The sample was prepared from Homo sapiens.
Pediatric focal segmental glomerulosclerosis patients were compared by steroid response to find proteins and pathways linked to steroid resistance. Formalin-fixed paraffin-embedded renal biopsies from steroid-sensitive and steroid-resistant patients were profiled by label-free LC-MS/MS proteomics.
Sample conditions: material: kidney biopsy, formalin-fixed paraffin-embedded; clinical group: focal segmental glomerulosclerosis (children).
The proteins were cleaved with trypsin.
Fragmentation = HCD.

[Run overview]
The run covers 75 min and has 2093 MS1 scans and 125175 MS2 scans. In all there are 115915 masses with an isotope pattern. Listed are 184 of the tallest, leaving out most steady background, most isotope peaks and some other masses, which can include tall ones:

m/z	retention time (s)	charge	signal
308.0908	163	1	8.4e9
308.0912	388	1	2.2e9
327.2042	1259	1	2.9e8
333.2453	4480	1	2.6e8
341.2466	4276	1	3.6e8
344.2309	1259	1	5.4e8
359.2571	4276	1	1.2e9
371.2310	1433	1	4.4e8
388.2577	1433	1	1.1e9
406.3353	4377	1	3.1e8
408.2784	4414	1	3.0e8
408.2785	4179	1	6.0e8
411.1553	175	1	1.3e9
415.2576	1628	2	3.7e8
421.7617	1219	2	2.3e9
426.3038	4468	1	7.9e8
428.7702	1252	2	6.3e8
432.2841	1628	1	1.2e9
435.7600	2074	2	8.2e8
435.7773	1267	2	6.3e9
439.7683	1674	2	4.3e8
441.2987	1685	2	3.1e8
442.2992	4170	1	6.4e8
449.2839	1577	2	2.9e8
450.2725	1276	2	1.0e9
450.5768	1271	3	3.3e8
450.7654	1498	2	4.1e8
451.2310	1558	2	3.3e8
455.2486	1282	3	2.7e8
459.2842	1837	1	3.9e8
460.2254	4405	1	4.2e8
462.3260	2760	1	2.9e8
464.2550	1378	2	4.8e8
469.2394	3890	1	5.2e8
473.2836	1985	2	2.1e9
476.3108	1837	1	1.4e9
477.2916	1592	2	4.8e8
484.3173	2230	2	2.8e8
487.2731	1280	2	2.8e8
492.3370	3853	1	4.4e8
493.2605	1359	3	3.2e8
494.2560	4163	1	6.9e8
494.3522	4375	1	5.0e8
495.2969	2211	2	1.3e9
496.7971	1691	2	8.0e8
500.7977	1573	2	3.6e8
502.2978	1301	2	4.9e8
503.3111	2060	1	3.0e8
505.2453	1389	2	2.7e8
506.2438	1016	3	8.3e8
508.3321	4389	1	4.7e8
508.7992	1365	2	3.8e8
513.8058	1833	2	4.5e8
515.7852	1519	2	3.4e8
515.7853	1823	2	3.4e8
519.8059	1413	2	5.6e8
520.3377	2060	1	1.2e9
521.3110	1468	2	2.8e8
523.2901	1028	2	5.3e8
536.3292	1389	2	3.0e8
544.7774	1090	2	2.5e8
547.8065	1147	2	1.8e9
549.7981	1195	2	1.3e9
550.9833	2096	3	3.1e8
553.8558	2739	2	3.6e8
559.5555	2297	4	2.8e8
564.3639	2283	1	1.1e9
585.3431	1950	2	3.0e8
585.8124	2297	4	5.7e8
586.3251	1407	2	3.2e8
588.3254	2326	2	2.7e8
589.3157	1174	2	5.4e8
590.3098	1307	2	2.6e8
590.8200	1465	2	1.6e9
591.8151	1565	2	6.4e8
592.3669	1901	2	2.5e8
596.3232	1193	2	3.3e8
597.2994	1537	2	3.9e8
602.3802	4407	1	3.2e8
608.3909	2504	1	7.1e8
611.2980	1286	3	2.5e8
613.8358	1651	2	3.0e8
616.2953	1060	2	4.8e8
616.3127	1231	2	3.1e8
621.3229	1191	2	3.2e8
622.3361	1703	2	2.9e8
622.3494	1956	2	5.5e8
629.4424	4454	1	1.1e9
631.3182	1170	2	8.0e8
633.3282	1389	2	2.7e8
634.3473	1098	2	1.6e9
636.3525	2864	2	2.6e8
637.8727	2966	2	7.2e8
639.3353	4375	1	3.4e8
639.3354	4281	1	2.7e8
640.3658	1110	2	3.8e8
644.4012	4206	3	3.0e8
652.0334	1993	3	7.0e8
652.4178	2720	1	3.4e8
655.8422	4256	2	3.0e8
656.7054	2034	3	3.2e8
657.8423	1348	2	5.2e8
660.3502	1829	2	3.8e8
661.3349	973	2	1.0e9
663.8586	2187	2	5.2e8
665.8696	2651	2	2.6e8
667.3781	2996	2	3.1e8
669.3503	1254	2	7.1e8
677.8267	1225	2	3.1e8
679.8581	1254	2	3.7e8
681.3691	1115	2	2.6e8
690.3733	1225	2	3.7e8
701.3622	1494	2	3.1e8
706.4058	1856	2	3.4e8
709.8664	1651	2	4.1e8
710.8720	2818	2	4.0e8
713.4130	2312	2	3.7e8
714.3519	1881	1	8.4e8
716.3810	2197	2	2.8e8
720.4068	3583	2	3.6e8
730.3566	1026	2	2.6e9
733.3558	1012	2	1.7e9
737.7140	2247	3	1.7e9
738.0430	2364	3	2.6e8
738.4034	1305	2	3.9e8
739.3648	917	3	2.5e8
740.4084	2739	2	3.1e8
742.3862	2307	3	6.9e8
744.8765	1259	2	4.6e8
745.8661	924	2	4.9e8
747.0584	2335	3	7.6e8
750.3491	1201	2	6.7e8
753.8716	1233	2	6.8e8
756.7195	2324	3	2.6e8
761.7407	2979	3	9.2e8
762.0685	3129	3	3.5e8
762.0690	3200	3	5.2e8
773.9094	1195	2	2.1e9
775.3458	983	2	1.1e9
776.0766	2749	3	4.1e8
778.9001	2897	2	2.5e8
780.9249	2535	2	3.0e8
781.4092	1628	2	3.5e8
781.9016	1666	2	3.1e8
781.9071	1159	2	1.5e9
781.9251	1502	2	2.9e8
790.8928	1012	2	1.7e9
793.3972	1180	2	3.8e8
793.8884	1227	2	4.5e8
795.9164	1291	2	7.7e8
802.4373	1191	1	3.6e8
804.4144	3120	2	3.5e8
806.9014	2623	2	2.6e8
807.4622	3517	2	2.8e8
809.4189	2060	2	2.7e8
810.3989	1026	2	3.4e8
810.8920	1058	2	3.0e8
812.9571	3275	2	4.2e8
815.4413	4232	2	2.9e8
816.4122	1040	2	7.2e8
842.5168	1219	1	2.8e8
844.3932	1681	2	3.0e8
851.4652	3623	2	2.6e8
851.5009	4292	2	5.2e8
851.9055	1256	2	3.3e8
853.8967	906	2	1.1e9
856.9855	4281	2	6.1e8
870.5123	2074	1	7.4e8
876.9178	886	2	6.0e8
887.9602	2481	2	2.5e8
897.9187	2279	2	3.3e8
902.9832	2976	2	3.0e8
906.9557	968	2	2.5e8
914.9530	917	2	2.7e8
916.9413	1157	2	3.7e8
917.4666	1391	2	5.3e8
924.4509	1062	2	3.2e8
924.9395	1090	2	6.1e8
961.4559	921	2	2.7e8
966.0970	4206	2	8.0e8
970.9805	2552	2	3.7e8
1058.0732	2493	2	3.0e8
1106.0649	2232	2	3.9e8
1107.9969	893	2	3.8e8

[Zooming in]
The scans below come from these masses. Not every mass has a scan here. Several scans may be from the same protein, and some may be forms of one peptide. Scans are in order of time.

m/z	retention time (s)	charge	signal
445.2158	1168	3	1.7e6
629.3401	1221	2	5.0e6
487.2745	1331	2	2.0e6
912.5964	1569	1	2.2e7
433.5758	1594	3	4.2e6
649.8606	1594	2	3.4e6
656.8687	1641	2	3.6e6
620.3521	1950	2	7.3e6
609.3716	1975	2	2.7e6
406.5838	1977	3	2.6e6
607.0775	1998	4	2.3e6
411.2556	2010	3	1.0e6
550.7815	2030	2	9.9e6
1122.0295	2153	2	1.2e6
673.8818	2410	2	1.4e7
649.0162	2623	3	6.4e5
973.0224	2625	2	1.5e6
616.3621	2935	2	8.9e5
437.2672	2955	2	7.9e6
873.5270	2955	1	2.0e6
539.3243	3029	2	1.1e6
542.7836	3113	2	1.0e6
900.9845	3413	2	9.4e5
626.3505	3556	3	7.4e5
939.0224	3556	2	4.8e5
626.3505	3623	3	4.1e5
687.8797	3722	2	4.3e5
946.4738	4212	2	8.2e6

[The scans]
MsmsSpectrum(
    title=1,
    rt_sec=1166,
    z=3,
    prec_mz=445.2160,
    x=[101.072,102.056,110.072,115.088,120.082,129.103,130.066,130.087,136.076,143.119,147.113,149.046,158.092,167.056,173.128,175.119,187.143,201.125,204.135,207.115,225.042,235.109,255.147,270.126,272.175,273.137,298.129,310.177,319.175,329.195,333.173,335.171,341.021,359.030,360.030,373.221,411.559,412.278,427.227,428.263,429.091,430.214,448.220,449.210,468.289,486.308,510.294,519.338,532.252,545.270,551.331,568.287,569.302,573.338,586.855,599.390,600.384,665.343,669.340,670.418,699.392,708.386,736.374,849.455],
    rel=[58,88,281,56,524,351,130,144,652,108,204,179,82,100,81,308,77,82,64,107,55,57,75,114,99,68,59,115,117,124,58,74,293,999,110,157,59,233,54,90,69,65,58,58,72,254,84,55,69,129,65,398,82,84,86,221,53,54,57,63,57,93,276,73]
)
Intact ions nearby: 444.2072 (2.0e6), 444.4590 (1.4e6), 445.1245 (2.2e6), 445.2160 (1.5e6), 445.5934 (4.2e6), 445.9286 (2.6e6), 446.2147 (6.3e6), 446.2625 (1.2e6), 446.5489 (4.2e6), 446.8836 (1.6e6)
Proposed peptide: M(ox)FADDLHNLNK
Match confidence: 60%
Fragment ions:
147.113 y1
427.227 y7++
129.103 y1-H2O
130.087 y1-NH3
110.072 immonium H
120.082 immonium F
Likely co-fragmented peptide: RPQADPALLTPR (3+, m/z 445.59): y1 175.119, y3 373.221, b5 568.287, y5 599.390, b7 736.374, b8 849.455

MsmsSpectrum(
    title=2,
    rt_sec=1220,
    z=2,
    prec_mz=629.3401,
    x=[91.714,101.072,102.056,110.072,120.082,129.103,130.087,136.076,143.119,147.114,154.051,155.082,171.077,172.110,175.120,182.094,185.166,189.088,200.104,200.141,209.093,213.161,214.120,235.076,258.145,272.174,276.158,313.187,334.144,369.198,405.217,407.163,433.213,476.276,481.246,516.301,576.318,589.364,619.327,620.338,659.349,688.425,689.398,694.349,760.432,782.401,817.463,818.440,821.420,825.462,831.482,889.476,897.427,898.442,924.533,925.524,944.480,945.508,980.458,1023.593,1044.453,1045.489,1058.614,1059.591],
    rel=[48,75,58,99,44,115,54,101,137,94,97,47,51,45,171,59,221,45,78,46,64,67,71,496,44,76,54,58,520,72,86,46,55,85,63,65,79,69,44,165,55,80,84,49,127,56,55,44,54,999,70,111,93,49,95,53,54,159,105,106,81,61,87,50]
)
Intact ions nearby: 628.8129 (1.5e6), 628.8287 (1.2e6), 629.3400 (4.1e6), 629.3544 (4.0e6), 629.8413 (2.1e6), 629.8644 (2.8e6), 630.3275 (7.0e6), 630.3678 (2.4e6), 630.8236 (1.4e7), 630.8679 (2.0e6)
Proposed peptide: SM(ox)VVPGNATIPR
Match confidence: 90%
Fragment ions:
175.120 y1
272.174 y2
825.462 y8
924.533 y9
1023.593 y10
235.076 b2
334.144 b3
433.213 b4
171.077 b2-CH4SO
405.217 a4
620.338 precursor-H2O++

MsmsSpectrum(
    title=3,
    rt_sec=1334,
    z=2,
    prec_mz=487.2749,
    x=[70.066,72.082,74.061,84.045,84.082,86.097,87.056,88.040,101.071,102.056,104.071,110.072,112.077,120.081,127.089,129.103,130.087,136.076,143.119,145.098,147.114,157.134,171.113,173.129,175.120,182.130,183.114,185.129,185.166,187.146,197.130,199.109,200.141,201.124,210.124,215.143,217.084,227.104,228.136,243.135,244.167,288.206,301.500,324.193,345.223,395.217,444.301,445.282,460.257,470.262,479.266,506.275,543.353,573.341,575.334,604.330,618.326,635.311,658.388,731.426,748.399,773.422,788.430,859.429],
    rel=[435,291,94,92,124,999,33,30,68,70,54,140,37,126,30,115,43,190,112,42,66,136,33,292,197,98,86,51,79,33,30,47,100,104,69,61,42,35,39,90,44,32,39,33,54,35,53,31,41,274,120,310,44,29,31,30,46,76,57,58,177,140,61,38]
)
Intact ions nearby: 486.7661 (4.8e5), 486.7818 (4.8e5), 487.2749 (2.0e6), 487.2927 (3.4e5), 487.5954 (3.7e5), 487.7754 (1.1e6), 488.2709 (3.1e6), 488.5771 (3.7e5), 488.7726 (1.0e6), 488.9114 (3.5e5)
Proposed peptide: ISDDVIVGR
Match confidence: 70%
Fragment ions:
175.120 y1
444.301 y4
543.353 y5
658.388 y6
773.422 y7
201.124 b2
183.114 b2-H2O
173.129 a2
72.082 immonium V
86.097 immonium L/I
88.040 immonium D

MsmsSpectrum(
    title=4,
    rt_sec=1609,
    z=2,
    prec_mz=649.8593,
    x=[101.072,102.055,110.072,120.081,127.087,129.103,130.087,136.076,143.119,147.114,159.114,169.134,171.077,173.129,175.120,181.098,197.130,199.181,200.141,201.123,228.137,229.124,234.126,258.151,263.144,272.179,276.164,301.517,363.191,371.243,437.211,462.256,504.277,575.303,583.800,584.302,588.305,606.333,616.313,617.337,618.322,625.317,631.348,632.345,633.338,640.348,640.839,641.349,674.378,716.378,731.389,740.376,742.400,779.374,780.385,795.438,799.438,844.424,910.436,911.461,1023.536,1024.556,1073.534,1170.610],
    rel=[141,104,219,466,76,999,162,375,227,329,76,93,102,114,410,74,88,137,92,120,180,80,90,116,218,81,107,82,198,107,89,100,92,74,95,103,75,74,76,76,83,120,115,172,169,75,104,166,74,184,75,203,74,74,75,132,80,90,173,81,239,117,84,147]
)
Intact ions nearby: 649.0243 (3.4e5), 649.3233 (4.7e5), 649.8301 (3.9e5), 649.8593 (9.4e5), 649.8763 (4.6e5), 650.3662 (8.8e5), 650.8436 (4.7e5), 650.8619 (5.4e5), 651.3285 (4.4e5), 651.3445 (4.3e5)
Proposed peptide: KFLDGIYVSEK
Match confidence: 99%
Fragment ions:
147.114 y1
363.191 y3
462.256 y4
625.317 y5
795.438 y7
910.436 y8
1170.610 y10
504.277 b4
674.378 b6
1023.536 b9
129.103 y1-H2O
130.087 y1-NH3
371.243 b3-H2O
640.839 precursor-H2O++
641.349 precursor-NH3++
102.055 immonium E
120.081 immonium F
136.076 immonium Y

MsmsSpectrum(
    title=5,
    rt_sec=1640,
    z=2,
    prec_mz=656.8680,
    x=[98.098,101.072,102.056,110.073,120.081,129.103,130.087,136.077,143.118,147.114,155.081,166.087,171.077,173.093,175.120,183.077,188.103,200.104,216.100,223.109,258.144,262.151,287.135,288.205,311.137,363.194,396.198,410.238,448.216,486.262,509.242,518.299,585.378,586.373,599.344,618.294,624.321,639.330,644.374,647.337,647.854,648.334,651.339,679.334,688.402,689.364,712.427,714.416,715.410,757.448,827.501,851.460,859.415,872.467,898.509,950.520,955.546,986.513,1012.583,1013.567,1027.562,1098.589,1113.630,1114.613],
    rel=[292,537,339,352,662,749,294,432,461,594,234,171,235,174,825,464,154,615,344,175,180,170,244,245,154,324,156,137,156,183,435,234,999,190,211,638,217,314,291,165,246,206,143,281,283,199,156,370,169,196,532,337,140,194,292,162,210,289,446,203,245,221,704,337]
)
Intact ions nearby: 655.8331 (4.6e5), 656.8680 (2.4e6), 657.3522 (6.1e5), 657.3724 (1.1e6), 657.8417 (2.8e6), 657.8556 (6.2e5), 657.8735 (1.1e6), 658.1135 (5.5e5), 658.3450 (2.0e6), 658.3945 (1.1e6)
Compared with scan 4, the neutral mass is about 14.02 Da heavier. Recurring here: that scan's y1 and y3. Moved by the same mass: scan 4's b4 to 518.299, b6 to 688.402.
Proposed peptide: K(me)FLDGIYVSEK
Match confidence: 60%
Fragment ions:
147.114 y1
363.194 y3
518.299 b4
688.402 b6
851.460 b7
950.520 b8
129.103 y1-H2O
130.087 y1-NH3
258.144 y2-H2O
647.854 precursor-H2O++
102.056 immonium E
120.081 immonium F
136.077 immonium Y

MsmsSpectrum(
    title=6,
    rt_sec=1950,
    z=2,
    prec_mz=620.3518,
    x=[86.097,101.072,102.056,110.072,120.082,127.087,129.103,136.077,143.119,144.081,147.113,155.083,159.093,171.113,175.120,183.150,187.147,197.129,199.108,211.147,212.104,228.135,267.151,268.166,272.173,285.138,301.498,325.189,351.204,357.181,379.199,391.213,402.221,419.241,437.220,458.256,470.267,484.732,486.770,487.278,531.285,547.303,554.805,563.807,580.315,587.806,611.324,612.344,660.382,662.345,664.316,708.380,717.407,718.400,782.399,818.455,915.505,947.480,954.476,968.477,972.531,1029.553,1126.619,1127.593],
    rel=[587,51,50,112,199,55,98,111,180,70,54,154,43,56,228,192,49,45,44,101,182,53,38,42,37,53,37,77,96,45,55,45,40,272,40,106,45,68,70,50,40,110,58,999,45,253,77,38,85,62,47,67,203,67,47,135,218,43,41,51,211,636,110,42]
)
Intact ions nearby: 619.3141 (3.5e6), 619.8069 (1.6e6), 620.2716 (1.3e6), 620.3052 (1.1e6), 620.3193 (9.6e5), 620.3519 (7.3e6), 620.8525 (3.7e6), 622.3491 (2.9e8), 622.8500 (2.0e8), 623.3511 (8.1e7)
Proposed peptide: LPGGPTGLQPFR
Match confidence: 99%
Fragment ions:
175.120 y1
419.241 y3
547.303 y4
660.382 y5
717.407 y6
818.455 y7
915.505 y8
458.256 y8++
972.531 y9
486.770 y9++
1029.553 y10
1126.619 y11
563.807 y11++
211.147 b2
268.166 b3
325.189 b4
580.315 b7
402.221 y3-NH3
554.805 y11-H2O++
183.150 a2
127.087 PG-CO internal
143.119 GL-CO internal
155.083 PG internal
171.113 GL internal
199.108 PT internal
212.104 PGG internal
86.097 immonium L/I
101.072 immonium Q
120.082 immonium F

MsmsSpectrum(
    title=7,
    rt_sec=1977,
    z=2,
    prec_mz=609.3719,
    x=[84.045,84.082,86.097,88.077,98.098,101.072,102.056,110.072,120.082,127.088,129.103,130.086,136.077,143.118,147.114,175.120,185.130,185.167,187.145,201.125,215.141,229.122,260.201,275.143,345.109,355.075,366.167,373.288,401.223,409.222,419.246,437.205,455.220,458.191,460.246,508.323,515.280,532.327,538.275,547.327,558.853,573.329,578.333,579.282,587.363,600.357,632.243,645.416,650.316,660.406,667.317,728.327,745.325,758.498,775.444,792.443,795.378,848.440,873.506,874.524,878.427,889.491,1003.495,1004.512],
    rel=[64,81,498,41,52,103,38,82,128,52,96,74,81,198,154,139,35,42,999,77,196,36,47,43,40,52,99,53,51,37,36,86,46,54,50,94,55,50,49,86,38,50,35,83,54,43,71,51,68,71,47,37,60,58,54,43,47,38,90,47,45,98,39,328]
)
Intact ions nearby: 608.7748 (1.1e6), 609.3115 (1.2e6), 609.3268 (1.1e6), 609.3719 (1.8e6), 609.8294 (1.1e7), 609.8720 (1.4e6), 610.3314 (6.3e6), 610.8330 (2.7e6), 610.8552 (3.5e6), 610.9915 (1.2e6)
Proposed peptide: TTK(me)DIILPFR
Match confidence: 60%
Other contenders: TTKD(me)IILPFR 15%
The site of the modification is ambiguous.
Fragment ions under the best match:
175.120 y1
419.246 y3
532.327 y4
645.416 y5
758.498 y6
508.323 y8++
558.853 y9++
460.246 b4
573.329 b5
600.357 precursor-H2O++
86.097 immonium L/I
120.082 immonium F

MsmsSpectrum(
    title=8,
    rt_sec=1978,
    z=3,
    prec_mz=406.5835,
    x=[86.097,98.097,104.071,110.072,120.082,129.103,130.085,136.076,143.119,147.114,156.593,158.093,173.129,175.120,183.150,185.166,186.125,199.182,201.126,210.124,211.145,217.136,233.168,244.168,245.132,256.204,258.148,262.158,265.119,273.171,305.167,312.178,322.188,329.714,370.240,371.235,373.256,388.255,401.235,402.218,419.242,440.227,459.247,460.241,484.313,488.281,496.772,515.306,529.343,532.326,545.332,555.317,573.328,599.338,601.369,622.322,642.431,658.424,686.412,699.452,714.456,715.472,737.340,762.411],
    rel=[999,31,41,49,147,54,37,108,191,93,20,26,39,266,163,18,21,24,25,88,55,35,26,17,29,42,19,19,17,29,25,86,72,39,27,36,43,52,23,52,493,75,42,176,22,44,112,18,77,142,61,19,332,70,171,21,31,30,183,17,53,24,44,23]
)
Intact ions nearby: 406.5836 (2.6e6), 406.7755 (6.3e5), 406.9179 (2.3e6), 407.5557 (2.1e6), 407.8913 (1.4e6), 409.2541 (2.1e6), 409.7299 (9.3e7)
Proposed peptide: TTK(me)DIILPFR
Match confidence: 65%
Other contenders: TTKD(me)IILPFR 20%
The site of the modification is ambiguous.
Fragment ions under the best match:
175.120 y1
322.188 y2
419.242 y3
210.124 y3++
532.326 y4
460.241 b4
573.328 b5
686.412 b6
158.093 y1-NH3
305.167 y2-NH3
402.218 y3-NH3
515.306 y4-NH3
371.235 y6-NH3++
555.317 b5-H2O
545.332 a5
183.150 LP-CO internal
211.145 LP internal
217.136 PF-CO internal
244.168 TK(me) internal
245.132 PF internal
258.148 K(me)D internal
484.313 K(me)DII internal
86.097 immonium L/I
120.082 immonium F

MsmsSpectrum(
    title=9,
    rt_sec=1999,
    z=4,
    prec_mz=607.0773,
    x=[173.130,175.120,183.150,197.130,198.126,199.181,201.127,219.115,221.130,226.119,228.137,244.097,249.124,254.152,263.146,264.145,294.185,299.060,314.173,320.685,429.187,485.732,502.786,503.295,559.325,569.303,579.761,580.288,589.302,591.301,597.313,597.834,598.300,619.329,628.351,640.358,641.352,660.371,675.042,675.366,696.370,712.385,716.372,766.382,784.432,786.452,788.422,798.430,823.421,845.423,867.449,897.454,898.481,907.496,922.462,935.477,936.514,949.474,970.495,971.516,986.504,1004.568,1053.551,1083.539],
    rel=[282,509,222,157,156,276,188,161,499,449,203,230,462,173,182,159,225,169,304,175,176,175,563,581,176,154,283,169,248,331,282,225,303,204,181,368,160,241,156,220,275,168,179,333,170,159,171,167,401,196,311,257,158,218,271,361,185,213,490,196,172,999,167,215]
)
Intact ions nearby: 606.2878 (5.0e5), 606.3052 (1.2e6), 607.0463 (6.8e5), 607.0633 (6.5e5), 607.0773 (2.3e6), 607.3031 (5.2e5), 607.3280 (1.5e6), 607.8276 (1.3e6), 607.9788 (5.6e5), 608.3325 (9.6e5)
Proposed peptide: LPQPAESSTHM(ox)LLPGPLHSLQR
Match confidence: 90%
Fragment ions:
175.120 y1
503.295 y4
640.358 y5
320.685 y5++
907.496 y8
1004.568 y9
502.786 y9++
559.325 y10++
597.313 y16+++
696.370 y19+++
986.504 y18-H2O++
1053.551 b20-NH3++
183.150 a2

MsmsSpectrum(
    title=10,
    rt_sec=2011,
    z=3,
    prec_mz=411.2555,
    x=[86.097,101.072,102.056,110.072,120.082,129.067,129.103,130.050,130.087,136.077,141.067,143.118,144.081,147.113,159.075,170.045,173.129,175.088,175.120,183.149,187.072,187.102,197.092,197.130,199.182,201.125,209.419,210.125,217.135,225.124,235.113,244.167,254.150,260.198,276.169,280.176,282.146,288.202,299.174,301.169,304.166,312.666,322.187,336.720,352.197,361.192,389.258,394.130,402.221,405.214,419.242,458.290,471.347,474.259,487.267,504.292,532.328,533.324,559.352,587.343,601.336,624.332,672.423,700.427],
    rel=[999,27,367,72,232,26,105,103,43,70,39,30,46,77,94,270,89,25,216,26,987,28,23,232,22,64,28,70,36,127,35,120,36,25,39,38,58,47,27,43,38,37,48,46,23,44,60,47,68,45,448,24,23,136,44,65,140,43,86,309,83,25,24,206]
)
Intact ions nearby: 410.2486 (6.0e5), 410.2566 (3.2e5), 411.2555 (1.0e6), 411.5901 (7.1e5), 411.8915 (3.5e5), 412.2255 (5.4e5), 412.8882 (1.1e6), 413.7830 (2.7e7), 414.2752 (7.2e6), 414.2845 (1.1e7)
Proposed peptide: TTK(me2)DIILPFR
Match confidence: 80%
Fragment ions:
175.120 y1
322.187 y2
419.242 y3
210.125 y3++
532.328 y4
474.259 b4
587.343 b5
700.427 b6
559.352 a5
86.097 immonium L/I
120.082 immonium F

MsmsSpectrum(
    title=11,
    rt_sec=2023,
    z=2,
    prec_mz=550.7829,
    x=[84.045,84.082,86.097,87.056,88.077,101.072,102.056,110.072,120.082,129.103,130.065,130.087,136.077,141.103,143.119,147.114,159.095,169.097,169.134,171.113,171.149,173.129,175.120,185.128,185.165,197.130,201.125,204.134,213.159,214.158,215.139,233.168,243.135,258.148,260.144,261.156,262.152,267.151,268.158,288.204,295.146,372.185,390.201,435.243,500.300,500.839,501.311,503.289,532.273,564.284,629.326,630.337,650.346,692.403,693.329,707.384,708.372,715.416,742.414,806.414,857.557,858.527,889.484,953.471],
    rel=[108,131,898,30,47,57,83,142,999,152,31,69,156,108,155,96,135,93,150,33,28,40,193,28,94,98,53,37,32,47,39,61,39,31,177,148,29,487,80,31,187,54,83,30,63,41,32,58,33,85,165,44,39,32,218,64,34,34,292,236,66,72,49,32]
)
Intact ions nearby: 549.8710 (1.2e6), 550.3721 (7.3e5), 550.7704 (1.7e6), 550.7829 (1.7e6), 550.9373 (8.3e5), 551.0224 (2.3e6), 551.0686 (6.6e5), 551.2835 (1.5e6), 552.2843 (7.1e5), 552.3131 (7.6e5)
Proposed peptide: FFIEEM(ox)IR
Match confidence: 99%
Fragment ions:
175.120 y1
288.204 y2
435.243 y3
564.284 y4
693.329 y5
806.414 y6
953.471 y7
295.146 b2
629.326 y5-CH4SO
742.414 y6-CH4SO
889.484 y7-CH4SO
267.151 a2
215.139 IE-CO internal
243.135 IE internal
84.045 immonium E-H2O
86.097 immonium L/I
102.056 immonium E
120.082 immonium F

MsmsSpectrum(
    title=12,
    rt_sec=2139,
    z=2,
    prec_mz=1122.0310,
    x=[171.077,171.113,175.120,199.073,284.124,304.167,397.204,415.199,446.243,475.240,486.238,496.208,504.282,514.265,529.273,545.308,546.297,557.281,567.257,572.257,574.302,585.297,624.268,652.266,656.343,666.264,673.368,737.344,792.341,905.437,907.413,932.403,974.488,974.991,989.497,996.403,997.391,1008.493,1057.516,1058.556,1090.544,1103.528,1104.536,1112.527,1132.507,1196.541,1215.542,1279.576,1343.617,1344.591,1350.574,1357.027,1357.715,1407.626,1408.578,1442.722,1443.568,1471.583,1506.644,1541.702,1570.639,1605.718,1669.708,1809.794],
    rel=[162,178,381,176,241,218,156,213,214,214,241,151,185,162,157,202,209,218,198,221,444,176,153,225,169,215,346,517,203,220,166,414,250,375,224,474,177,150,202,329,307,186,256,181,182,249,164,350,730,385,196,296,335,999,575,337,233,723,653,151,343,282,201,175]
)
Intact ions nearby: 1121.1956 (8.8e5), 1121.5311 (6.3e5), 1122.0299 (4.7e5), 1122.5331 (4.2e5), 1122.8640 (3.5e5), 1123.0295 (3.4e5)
Proposed peptide: VAAQGFVVGAM(diox)TVGMGYSM(ox)YR
Match confidence: 30%
Other contenders: VAAQGFVVGAMTVGM(diox)GYSM(ox)YR 5%
The site of the modification is ambiguous.
Fragment ions under the best match:
175.120 y1
572.257 y4
792.341 y6
1471.583 y13
1570.639 y14
1669.708 y15
171.113 b2
574.302 b6
673.368 b7
557.281 b6-NH3
656.343 b7-NH3

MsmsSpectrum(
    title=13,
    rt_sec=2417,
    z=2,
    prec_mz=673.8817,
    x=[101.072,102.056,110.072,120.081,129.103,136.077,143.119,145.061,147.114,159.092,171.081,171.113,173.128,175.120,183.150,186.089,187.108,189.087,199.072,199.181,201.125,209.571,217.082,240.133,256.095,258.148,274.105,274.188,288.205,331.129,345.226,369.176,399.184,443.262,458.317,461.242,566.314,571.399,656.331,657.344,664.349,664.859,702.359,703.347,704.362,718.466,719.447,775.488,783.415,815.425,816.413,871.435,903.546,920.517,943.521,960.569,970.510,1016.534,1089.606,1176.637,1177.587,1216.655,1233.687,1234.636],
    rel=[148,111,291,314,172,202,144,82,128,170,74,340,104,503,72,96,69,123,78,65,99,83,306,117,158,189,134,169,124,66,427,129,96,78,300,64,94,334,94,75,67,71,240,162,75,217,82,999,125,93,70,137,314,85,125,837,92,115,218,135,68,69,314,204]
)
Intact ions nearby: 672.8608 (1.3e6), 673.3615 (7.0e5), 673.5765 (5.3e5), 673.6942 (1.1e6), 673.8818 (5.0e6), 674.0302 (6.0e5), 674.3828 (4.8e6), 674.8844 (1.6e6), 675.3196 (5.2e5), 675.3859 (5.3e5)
Proposed peptide: IGSEGQGFLIAVR
Match confidence: 99%
Fragment ions:
175.120 y1
274.188 y2
345.226 y3
458.317 y4
571.399 y5
718.466 y6
775.488 y7
903.546 y8
960.569 y9
1089.606 y10
1176.637 y11
1233.687 y12
171.113 b2
258.148 b3
943.521 y9-NH3
1216.655 y12-NH3
240.133 b3-H2O
369.176 b4-H2O
871.435 b9-H2O
143.119 a2
664.859 precursor-H2O++
145.061 GS internal
186.089 GQ internal
189.087 SE-CO internal
199.072 SE-H2O internal
217.082 SE internal
256.095 GSE-H2O internal
274.105 GSE internal
331.129 GSEG internal
101.072 immonium Q
102.056 immonium E
120.081 immonium F

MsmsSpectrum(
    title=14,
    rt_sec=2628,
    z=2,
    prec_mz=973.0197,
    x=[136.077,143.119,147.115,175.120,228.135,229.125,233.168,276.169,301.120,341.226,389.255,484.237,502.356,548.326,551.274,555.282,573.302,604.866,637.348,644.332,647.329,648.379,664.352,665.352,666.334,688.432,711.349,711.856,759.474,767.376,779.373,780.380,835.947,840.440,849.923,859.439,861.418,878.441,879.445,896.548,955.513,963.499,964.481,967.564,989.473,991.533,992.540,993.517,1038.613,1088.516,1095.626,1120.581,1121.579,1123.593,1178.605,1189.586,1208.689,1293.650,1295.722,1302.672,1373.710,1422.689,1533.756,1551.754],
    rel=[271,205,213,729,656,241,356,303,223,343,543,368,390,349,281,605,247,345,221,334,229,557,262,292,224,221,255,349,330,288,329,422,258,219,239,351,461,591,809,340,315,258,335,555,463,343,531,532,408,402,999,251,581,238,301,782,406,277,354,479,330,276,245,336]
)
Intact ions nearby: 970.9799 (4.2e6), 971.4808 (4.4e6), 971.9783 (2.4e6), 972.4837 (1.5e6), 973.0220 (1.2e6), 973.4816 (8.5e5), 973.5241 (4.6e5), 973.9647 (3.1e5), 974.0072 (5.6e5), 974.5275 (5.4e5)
Proposed peptide: INIASC(triox)SLGAAHASVILTR
Match confidence: 85%
Fragment ions:
175.120 y1
276.169 y2
389.255 y3
688.432 y6
759.474 y7
896.548 y8
967.564 y9
1038.613 y10
1095.626 y11
548.326 y11++
1208.689 y12
604.866 y12++
1295.722 y13
648.379 y13++
1533.756 y15
767.376 y15++
859.439 y17++
228.135 b2
964.481 precursor-NH3++

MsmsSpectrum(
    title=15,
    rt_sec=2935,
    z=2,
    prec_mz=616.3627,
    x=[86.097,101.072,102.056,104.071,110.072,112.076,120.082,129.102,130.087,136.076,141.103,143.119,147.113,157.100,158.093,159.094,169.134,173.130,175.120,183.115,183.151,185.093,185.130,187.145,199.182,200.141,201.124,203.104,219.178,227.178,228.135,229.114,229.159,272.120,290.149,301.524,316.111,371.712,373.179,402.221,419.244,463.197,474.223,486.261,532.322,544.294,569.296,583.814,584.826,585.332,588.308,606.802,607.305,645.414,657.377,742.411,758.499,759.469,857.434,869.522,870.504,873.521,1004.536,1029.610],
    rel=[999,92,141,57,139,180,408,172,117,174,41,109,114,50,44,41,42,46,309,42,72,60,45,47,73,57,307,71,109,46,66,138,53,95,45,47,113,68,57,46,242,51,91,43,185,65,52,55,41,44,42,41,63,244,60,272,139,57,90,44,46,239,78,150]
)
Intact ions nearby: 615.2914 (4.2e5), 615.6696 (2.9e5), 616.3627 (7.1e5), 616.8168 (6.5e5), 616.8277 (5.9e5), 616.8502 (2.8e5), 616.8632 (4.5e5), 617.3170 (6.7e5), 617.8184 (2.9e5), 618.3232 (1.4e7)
Proposed peptide: TTK(fo)DIILPFR
Match confidence: 90%
Fragment ions:
175.120 y1
419.244 y3
532.322 y4
645.414 y5
758.499 y6
873.521 y7
1029.610 y8
203.104 b2
474.223 b4
158.093 y1-NH3
402.221 y3-NH3
185.093 b2-H2O
569.296 b5-H2O
199.182 II-CO internal
227.178 II internal
486.261 TK(fo)DI internal
86.097 immonium L/I
120.082 immonium F

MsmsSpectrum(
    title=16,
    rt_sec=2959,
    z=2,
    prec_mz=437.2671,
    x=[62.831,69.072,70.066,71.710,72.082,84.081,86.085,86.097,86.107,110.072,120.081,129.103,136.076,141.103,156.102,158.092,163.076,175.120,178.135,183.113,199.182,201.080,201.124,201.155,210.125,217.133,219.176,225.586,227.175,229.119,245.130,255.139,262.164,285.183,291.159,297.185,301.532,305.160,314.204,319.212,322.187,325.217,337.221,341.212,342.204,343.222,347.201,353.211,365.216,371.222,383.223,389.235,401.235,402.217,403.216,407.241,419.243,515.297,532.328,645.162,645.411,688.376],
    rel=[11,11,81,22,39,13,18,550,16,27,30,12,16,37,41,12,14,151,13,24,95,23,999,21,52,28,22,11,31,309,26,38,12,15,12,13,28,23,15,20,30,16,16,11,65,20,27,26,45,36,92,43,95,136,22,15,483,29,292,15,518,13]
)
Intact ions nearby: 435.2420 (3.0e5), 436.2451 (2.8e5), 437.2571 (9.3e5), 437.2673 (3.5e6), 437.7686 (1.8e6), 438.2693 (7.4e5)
Compared with scan 15, the neutral mass is about 358.19 Da lighter. Recurring here: scan 15's y1, y3, y4 and y5.
Proposed peptide: DIILPFR
Match confidence: 98%
Fragment ions:
175.120 y1
322.187 y2
419.243 y3
532.328 y4
645.411 y5
229.119 b2
342.204 b3
158.092 y1-NH3
305.160 y2-NH3
402.217 y3-NH3
515.297 y4-NH3
201.124 a2
199.182 II-CO internal
217.133 PF-CO internal
227.175 II internal
245.130 PF internal
70.066 immonium P
86.097 immonium L/I
120.081 immonium F

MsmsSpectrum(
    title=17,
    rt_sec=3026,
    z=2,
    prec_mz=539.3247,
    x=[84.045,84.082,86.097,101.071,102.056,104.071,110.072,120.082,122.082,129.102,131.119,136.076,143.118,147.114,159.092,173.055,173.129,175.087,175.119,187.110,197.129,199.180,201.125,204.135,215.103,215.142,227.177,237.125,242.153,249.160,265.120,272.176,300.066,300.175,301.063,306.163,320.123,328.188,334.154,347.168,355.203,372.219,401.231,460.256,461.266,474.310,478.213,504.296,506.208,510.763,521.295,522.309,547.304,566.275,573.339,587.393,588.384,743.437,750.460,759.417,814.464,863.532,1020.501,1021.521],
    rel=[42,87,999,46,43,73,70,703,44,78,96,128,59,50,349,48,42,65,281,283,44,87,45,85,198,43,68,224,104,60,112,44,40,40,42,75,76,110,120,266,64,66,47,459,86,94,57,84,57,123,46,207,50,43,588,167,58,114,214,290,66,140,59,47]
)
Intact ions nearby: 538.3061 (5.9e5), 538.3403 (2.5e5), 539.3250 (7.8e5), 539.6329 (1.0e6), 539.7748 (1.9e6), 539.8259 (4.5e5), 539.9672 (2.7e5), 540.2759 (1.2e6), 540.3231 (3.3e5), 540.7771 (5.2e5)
Proposed peptide: DVLYLSVIR
Match confidence: 99%
Fragment ions:
175.119 y1
474.310 y4
587.393 y5
750.460 y6
863.532 y7
215.103 b2
328.188 b3
187.110 a2
86.097 immonium L/I
136.076 immonium Y
Likely co-fragmented peptide: GDFWLLGDR (2+, m/z 539.77): b2 173.055, b3 320.123, y3 347.168, y4 460.256, b4 506.208, y5 573.339, y6 759.417, y8 1021.521

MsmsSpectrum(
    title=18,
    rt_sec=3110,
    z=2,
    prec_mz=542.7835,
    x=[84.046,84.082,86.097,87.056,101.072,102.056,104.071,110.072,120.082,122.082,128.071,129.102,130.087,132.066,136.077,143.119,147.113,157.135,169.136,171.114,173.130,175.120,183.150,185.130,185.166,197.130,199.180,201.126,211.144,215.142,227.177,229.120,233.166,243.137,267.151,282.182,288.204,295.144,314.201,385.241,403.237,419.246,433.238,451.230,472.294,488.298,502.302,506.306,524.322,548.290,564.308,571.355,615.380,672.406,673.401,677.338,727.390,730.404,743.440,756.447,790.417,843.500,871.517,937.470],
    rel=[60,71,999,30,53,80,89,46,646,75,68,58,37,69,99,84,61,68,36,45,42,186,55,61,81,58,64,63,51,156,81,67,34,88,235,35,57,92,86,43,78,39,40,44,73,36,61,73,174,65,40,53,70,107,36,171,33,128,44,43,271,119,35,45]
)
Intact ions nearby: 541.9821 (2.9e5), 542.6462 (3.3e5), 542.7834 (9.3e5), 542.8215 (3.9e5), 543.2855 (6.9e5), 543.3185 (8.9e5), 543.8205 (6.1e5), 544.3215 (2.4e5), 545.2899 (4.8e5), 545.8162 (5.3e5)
Relative to scan 11, the neutral mass is about 16.00 Da lighter. Recurring here: that scan's b2, y1 and y2. Moved by the same mass: scan 11's y3 to 419.246, y4 to 548.290, y5 to 677.338, y6 to 790.417, y7 to 937.470.
Proposed peptide: FFIEEMIR
Match confidence: 99%
Fragment ions:
175.120 y1
288.204 y2
419.246 y3
548.290 y4
677.338 y5
790.417 y6
937.470 y7
295.144 b2
267.151 a2
215.142 IE-CO internal
243.137 IE internal
84.046 immonium E-H2O
86.097 immonium L/I
102.056 immonium E
120.082 immonium F

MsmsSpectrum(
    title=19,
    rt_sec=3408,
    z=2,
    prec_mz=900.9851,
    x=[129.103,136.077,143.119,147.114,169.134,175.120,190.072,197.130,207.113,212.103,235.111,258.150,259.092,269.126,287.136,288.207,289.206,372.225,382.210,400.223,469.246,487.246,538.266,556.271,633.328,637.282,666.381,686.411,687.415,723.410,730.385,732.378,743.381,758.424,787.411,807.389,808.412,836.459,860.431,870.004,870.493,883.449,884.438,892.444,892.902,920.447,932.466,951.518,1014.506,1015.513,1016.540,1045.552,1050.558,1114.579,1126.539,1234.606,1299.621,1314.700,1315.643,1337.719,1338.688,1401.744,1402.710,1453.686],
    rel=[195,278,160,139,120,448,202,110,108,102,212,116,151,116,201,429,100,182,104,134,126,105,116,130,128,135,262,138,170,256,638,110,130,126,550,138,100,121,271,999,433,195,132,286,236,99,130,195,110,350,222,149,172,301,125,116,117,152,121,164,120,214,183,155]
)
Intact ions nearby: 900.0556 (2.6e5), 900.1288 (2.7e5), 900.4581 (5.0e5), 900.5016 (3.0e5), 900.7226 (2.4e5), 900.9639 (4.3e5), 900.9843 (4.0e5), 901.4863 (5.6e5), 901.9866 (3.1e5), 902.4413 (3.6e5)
Proposed peptide: SAAGLSSLVDLGPPLM(ox)EK
Match confidence: 99%
Fragment ions:
147.114 y1
633.328 y5
730.385 y6
787.411 y7
1015.513 y9
1114.579 y10
1314.700 y12
1401.744 y13
287.136 b4
400.223 b5
487.246 b6
129.103 y1-H2O
666.381 y6-CH4SO
723.410 y7-CH4SO
951.518 y9-CH4SO
212.103 b3-H2O
269.126 b4-H2O
382.210 b5-H2O
469.246 b6-H2O
556.271 b7-H2O
883.449 b10-H2O
372.225 a5
892.444 precursor-NH3++

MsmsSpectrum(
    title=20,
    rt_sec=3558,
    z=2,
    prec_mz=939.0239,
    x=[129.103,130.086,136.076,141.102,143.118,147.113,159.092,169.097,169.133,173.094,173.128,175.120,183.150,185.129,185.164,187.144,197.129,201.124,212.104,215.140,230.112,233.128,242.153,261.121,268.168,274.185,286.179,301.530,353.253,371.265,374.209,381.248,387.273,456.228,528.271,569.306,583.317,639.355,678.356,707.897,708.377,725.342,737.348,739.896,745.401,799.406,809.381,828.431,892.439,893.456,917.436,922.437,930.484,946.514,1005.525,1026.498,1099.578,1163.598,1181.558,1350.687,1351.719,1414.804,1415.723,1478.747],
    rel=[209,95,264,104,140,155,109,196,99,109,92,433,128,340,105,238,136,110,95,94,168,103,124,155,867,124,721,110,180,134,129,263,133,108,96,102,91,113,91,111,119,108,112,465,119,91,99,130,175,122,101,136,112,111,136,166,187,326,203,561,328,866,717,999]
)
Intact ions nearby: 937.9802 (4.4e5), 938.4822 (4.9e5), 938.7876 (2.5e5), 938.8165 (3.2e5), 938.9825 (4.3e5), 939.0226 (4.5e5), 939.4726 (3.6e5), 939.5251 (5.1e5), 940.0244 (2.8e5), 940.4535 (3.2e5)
Proposed peptide: IATIPAFGTIM(ox)ETVIQR
Match confidence: 90%
Fragment ions:
175.120 y1
892.439 y7
1005.525 y8
1163.598 y10
1478.747 y13
739.896 y13++
185.129 b2
286.179 b3
268.168 b3-H2O
381.248 b4-H2O
930.484 precursor-NH3++

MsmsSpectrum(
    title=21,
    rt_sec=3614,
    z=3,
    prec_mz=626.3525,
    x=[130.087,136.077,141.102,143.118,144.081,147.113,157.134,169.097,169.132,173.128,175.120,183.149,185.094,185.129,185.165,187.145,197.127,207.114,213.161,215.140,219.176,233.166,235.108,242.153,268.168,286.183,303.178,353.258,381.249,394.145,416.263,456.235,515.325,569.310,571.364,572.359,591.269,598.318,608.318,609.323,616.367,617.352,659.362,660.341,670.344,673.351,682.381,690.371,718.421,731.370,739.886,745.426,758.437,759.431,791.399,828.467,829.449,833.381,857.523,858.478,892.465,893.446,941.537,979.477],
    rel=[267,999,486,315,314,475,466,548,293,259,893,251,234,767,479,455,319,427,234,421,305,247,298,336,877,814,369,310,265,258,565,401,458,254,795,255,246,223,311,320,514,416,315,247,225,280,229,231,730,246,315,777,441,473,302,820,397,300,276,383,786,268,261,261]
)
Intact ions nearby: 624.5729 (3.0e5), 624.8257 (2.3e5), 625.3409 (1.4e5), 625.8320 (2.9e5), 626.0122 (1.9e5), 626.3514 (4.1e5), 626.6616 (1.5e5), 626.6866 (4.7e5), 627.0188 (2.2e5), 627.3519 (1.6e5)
Same neutral mass as scan 20, in a different charge state. Shared peaks include scan 20's b2, y1 and y13++.
Proposed peptide: IATIPAFGTIM(ox)ETVIQR
Match confidence: 99%
Fragment ions:
175.120 y1
303.178 y2
416.263 y3
515.325 y4
616.367 y5
745.426 y6
892.465 y7
739.886 y13++
185.129 b2
941.537 y8-CH4SO
731.370 y13-NH3++
268.168 b3-H2O
381.249 b4-H2O
157.134 a2

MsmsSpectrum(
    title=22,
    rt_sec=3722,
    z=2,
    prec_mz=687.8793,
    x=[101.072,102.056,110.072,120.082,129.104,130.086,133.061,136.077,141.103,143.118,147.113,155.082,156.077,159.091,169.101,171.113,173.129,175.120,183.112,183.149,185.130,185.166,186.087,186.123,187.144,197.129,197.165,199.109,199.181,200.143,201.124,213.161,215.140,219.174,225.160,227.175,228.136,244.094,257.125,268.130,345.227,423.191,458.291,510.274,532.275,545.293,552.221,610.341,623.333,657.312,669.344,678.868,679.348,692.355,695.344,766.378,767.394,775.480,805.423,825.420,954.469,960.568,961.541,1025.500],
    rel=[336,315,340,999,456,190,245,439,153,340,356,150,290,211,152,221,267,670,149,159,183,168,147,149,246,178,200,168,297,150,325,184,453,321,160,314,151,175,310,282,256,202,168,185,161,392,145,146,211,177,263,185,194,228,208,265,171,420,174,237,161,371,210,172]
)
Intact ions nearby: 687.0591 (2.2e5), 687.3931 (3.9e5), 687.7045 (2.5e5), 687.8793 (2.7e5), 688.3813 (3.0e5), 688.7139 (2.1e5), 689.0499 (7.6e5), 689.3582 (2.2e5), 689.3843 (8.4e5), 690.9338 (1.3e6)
Proposed peptide: (fo)-IGSEGQGFLIAVR
Match confidence: 35%
Fragment ions:
175.120 y1
345.227 y3
775.480 y7
960.568 y9
199.109 b2
268.130 b3-H2O
171.113 a2
678.868 precursor-H2O++
101.072 immonium Q
102.056 immonium E
120.082 immonium F

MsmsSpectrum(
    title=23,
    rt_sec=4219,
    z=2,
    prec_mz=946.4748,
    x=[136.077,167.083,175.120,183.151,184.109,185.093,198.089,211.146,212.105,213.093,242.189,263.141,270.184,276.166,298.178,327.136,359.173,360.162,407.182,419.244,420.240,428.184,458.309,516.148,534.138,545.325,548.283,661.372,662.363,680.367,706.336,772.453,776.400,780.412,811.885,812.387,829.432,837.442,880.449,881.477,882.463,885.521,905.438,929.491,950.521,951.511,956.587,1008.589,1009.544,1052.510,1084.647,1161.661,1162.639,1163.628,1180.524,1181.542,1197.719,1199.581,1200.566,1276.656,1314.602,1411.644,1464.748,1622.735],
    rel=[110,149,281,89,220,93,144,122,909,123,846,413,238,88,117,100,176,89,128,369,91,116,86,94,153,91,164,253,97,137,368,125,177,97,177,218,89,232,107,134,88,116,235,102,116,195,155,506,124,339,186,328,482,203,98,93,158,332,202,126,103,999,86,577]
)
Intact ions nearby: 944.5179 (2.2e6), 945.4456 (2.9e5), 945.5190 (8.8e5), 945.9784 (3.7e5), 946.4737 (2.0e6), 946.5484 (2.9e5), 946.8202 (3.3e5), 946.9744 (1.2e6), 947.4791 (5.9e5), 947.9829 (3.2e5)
Proposed peptide: unassigned

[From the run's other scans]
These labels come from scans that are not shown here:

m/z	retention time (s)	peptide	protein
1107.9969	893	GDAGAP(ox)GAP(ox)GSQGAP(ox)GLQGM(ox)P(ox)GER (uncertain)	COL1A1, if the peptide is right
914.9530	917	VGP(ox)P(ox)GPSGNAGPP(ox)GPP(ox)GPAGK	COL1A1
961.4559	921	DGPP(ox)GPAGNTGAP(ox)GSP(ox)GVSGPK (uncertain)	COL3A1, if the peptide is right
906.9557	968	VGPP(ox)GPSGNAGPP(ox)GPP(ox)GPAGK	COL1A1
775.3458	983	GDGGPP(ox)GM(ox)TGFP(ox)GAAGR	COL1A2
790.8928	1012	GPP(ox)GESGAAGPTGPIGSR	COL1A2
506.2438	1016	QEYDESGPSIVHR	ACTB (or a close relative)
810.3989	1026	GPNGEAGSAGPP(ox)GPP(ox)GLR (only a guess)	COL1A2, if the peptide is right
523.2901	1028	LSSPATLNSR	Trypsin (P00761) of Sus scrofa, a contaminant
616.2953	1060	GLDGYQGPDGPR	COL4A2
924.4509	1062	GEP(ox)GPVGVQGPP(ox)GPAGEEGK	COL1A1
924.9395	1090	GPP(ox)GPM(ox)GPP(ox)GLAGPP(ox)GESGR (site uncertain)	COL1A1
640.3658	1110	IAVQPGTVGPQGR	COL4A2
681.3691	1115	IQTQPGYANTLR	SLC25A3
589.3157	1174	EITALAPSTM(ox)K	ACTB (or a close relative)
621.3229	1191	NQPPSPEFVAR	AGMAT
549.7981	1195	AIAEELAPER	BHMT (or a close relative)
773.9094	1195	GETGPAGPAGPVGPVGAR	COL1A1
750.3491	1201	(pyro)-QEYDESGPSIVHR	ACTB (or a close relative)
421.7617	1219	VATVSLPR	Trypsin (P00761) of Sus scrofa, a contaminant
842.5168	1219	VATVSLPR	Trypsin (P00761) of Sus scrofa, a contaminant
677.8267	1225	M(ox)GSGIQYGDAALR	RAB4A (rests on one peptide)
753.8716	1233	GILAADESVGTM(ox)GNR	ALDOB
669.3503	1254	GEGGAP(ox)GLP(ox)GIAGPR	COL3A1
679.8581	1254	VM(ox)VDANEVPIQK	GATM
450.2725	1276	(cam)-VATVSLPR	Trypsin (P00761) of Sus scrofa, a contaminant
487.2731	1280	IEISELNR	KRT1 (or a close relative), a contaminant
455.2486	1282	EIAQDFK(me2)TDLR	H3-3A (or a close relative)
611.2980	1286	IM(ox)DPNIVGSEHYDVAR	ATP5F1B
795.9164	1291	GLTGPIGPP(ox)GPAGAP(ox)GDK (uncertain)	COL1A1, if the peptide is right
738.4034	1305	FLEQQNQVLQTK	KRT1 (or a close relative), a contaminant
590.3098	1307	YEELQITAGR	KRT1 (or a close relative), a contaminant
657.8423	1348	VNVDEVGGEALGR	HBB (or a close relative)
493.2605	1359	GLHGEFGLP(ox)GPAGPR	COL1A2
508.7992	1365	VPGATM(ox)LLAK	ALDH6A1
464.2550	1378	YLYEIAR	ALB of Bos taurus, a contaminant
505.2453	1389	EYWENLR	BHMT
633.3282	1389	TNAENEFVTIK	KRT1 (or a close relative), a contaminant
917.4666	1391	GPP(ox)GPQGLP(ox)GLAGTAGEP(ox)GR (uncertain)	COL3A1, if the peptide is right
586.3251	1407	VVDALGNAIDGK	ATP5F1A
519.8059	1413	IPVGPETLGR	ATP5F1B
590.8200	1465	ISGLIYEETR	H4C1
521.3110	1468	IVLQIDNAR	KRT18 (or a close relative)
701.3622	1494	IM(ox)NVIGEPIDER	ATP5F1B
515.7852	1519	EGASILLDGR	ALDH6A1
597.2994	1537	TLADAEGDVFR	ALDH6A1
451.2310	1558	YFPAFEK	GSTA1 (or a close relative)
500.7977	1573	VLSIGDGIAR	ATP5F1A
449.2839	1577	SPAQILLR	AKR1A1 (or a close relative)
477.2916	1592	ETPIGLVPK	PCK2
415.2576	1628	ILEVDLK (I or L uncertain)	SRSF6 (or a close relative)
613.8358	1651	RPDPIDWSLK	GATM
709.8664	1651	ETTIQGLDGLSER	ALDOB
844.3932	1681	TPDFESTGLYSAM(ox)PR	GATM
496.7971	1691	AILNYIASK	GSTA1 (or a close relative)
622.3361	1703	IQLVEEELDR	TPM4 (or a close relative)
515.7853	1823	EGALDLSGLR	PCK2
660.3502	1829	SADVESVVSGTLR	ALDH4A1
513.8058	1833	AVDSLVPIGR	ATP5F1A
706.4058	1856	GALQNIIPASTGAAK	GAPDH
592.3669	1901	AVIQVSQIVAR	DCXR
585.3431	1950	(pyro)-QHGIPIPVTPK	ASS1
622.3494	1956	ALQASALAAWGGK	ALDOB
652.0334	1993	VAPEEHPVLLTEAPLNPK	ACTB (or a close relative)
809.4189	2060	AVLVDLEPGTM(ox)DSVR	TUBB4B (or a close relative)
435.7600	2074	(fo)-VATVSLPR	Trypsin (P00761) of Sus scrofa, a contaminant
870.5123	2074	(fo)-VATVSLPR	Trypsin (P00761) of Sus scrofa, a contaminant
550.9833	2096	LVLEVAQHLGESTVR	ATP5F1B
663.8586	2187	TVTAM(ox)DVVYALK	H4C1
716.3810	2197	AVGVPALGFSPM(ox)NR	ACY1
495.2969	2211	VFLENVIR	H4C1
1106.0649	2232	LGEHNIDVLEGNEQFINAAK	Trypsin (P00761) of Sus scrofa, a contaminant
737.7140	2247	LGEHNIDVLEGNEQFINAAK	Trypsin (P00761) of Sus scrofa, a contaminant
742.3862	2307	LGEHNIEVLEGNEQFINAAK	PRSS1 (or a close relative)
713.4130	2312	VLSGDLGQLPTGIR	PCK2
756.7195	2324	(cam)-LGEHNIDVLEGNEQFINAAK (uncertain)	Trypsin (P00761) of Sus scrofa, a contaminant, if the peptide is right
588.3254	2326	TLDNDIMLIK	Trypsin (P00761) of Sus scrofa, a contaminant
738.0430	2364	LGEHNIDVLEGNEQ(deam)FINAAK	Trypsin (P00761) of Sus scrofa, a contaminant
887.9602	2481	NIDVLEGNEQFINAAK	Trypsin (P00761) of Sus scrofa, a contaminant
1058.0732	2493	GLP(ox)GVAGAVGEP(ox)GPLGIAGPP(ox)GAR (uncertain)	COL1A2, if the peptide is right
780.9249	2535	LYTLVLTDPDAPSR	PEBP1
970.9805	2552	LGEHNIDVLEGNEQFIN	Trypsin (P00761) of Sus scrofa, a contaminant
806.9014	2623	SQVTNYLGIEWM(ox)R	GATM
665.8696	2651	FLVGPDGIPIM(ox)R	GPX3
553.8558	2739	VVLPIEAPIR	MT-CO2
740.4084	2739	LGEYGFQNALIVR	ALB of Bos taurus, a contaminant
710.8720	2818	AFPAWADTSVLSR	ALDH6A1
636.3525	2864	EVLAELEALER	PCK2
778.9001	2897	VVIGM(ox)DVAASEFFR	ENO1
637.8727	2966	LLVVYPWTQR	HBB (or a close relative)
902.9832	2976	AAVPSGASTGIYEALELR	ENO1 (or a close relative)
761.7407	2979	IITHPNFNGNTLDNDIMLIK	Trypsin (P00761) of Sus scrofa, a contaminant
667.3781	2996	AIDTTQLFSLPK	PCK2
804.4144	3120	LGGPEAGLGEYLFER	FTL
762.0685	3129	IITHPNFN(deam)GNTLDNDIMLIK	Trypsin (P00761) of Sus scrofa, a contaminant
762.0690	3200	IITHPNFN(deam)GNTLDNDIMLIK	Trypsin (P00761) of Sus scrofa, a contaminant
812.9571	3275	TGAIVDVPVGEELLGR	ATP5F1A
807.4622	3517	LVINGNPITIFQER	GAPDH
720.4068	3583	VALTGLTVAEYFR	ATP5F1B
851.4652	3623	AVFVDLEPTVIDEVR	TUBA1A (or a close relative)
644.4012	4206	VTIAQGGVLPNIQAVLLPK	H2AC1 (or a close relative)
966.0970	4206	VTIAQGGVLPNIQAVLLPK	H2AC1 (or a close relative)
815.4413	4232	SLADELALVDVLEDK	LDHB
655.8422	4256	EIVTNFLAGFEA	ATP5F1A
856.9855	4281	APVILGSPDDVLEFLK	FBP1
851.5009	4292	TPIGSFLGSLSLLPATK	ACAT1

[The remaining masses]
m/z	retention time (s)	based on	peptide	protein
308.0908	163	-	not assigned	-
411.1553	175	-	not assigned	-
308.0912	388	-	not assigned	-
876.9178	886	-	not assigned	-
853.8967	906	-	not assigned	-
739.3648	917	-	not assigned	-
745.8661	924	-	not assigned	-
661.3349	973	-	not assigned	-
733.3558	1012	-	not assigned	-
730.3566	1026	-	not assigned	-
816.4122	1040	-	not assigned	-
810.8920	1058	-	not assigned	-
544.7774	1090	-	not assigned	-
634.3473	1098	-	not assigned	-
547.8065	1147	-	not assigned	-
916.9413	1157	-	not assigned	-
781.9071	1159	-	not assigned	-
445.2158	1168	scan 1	M(ox)FADDLHNLNK (uncertain)	MRPL51, if the peptide is right
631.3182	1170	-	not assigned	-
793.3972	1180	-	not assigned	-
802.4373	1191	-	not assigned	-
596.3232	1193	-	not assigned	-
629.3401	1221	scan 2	SM(ox)VVPGNATIPR	KIAA1217
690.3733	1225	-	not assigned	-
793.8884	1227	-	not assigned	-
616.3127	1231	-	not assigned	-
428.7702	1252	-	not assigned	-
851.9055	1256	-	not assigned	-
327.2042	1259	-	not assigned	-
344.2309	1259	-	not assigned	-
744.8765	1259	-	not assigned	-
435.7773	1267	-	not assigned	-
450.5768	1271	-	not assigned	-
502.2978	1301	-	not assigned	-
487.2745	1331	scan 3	ISDDVIVGR (uncertain)	KDM1A, if the peptide is right
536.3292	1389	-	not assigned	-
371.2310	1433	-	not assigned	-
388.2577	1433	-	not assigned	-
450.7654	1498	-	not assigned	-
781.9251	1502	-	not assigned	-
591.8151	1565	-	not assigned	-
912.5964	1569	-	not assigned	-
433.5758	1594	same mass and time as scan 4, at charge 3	KFLDGIYVSEK	RPL9
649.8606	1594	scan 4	KFLDGIYVSEK	RPL9
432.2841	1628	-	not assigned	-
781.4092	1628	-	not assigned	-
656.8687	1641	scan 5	K(me)FLDGIYVSEK (uncertain)	RPL9, if the peptide is right
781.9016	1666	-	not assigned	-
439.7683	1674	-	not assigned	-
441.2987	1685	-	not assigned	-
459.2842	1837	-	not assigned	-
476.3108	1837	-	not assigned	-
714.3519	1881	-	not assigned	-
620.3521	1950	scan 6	LPGGPTGLQPFR	KBTBD11
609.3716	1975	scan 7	TTK(me)DIILPFR (uncertain)	AP2M1, if the peptide is right
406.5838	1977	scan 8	TTK(me)DIILPFR (site uncertain)	AP2M1
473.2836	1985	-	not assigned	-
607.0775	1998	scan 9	LPQPAESSTHM(ox)LLPGPLHSLQR	SYNE2
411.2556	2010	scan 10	TTK(me2)DIILPFR (uncertain)	AP2M1, if the peptide is right
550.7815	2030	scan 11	FFIEEM(ox)IR	GALE
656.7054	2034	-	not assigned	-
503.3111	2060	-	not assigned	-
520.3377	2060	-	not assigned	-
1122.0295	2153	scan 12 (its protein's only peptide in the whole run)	VAAQGFVVGAM(diox)TVGMGYSM(ox)YR (only a guess)	HIGD1A, if the peptide is right (rests on one peptide)
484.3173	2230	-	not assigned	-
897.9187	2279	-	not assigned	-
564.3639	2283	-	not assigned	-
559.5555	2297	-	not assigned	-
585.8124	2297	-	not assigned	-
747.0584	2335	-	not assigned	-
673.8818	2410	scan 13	IGSEGQGFLIAVR	ACAD8
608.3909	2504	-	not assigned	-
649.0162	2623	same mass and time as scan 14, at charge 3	INIASC(triox)SLGAAHASVILTR	ACAD8
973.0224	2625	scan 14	INIASC(triox)SLGAAHASVILTR	ACAD8
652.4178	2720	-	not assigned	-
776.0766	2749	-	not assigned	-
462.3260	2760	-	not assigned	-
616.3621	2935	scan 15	TTK(fo)DIILPFR	AP2M1
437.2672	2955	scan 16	DIILPFR	AP2M1
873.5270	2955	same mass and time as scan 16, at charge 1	DIILPFR	AP2M1
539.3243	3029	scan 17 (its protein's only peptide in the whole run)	DVLYLSVIR	CERT1 (rests on one peptide)
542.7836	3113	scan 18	FFIEEMIR	GALE
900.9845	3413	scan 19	SAAGLSSLVDLGPPLM(ox)EK	KIAA1217
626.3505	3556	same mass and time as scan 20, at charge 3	IATIPAFGTIM(ox)ETVIQR	RELCH
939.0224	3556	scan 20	IATIPAFGTIM(ox)ETVIQR	RELCH
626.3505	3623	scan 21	IATIPAFGTIM(ox)ETVIQR	RELCH
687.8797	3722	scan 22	(fo)-IGSEGQGFLIAVR (only a guess)	ACAD8, if the peptide is right
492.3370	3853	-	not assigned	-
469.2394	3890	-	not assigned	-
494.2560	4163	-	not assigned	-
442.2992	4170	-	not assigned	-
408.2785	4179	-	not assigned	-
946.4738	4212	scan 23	not assigned	-
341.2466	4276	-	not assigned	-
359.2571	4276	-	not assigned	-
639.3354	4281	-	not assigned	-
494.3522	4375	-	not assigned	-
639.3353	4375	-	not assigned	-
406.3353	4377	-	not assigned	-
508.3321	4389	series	likely an ethoxylated polymer, one of a series 44.026 Da apart in neutral mass	-
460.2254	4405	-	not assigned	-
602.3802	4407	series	likely an ethoxylated polymer, one of a series 44.026 Da apart in neutral mass	-
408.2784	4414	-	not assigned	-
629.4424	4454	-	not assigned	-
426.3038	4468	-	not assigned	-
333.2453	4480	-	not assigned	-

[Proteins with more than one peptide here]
- Scans 2 and 19: 2 peptides of Sickle tail protein homolog (KIAA1217, Q5T5P2). These scans cover residues 337-348 and 526-543 of its 1943 residues.
- Scans 8, 15 and 16: 2 peptides of AP-2 complex subunit mu (AP2M1, Q96CW1). These scans cover residues 279-288 of its 435 residues. Scans 7 and 10 may belong here too.
- Scans 13 and 14: 2 peptides of Isobutyryl-CoA dehydrogenase, mitochondrial (ACAD8, Q9UKU7). These scans cover residues 259-271 and 278-296 of its 415 residues. Scan 22 may belong here too.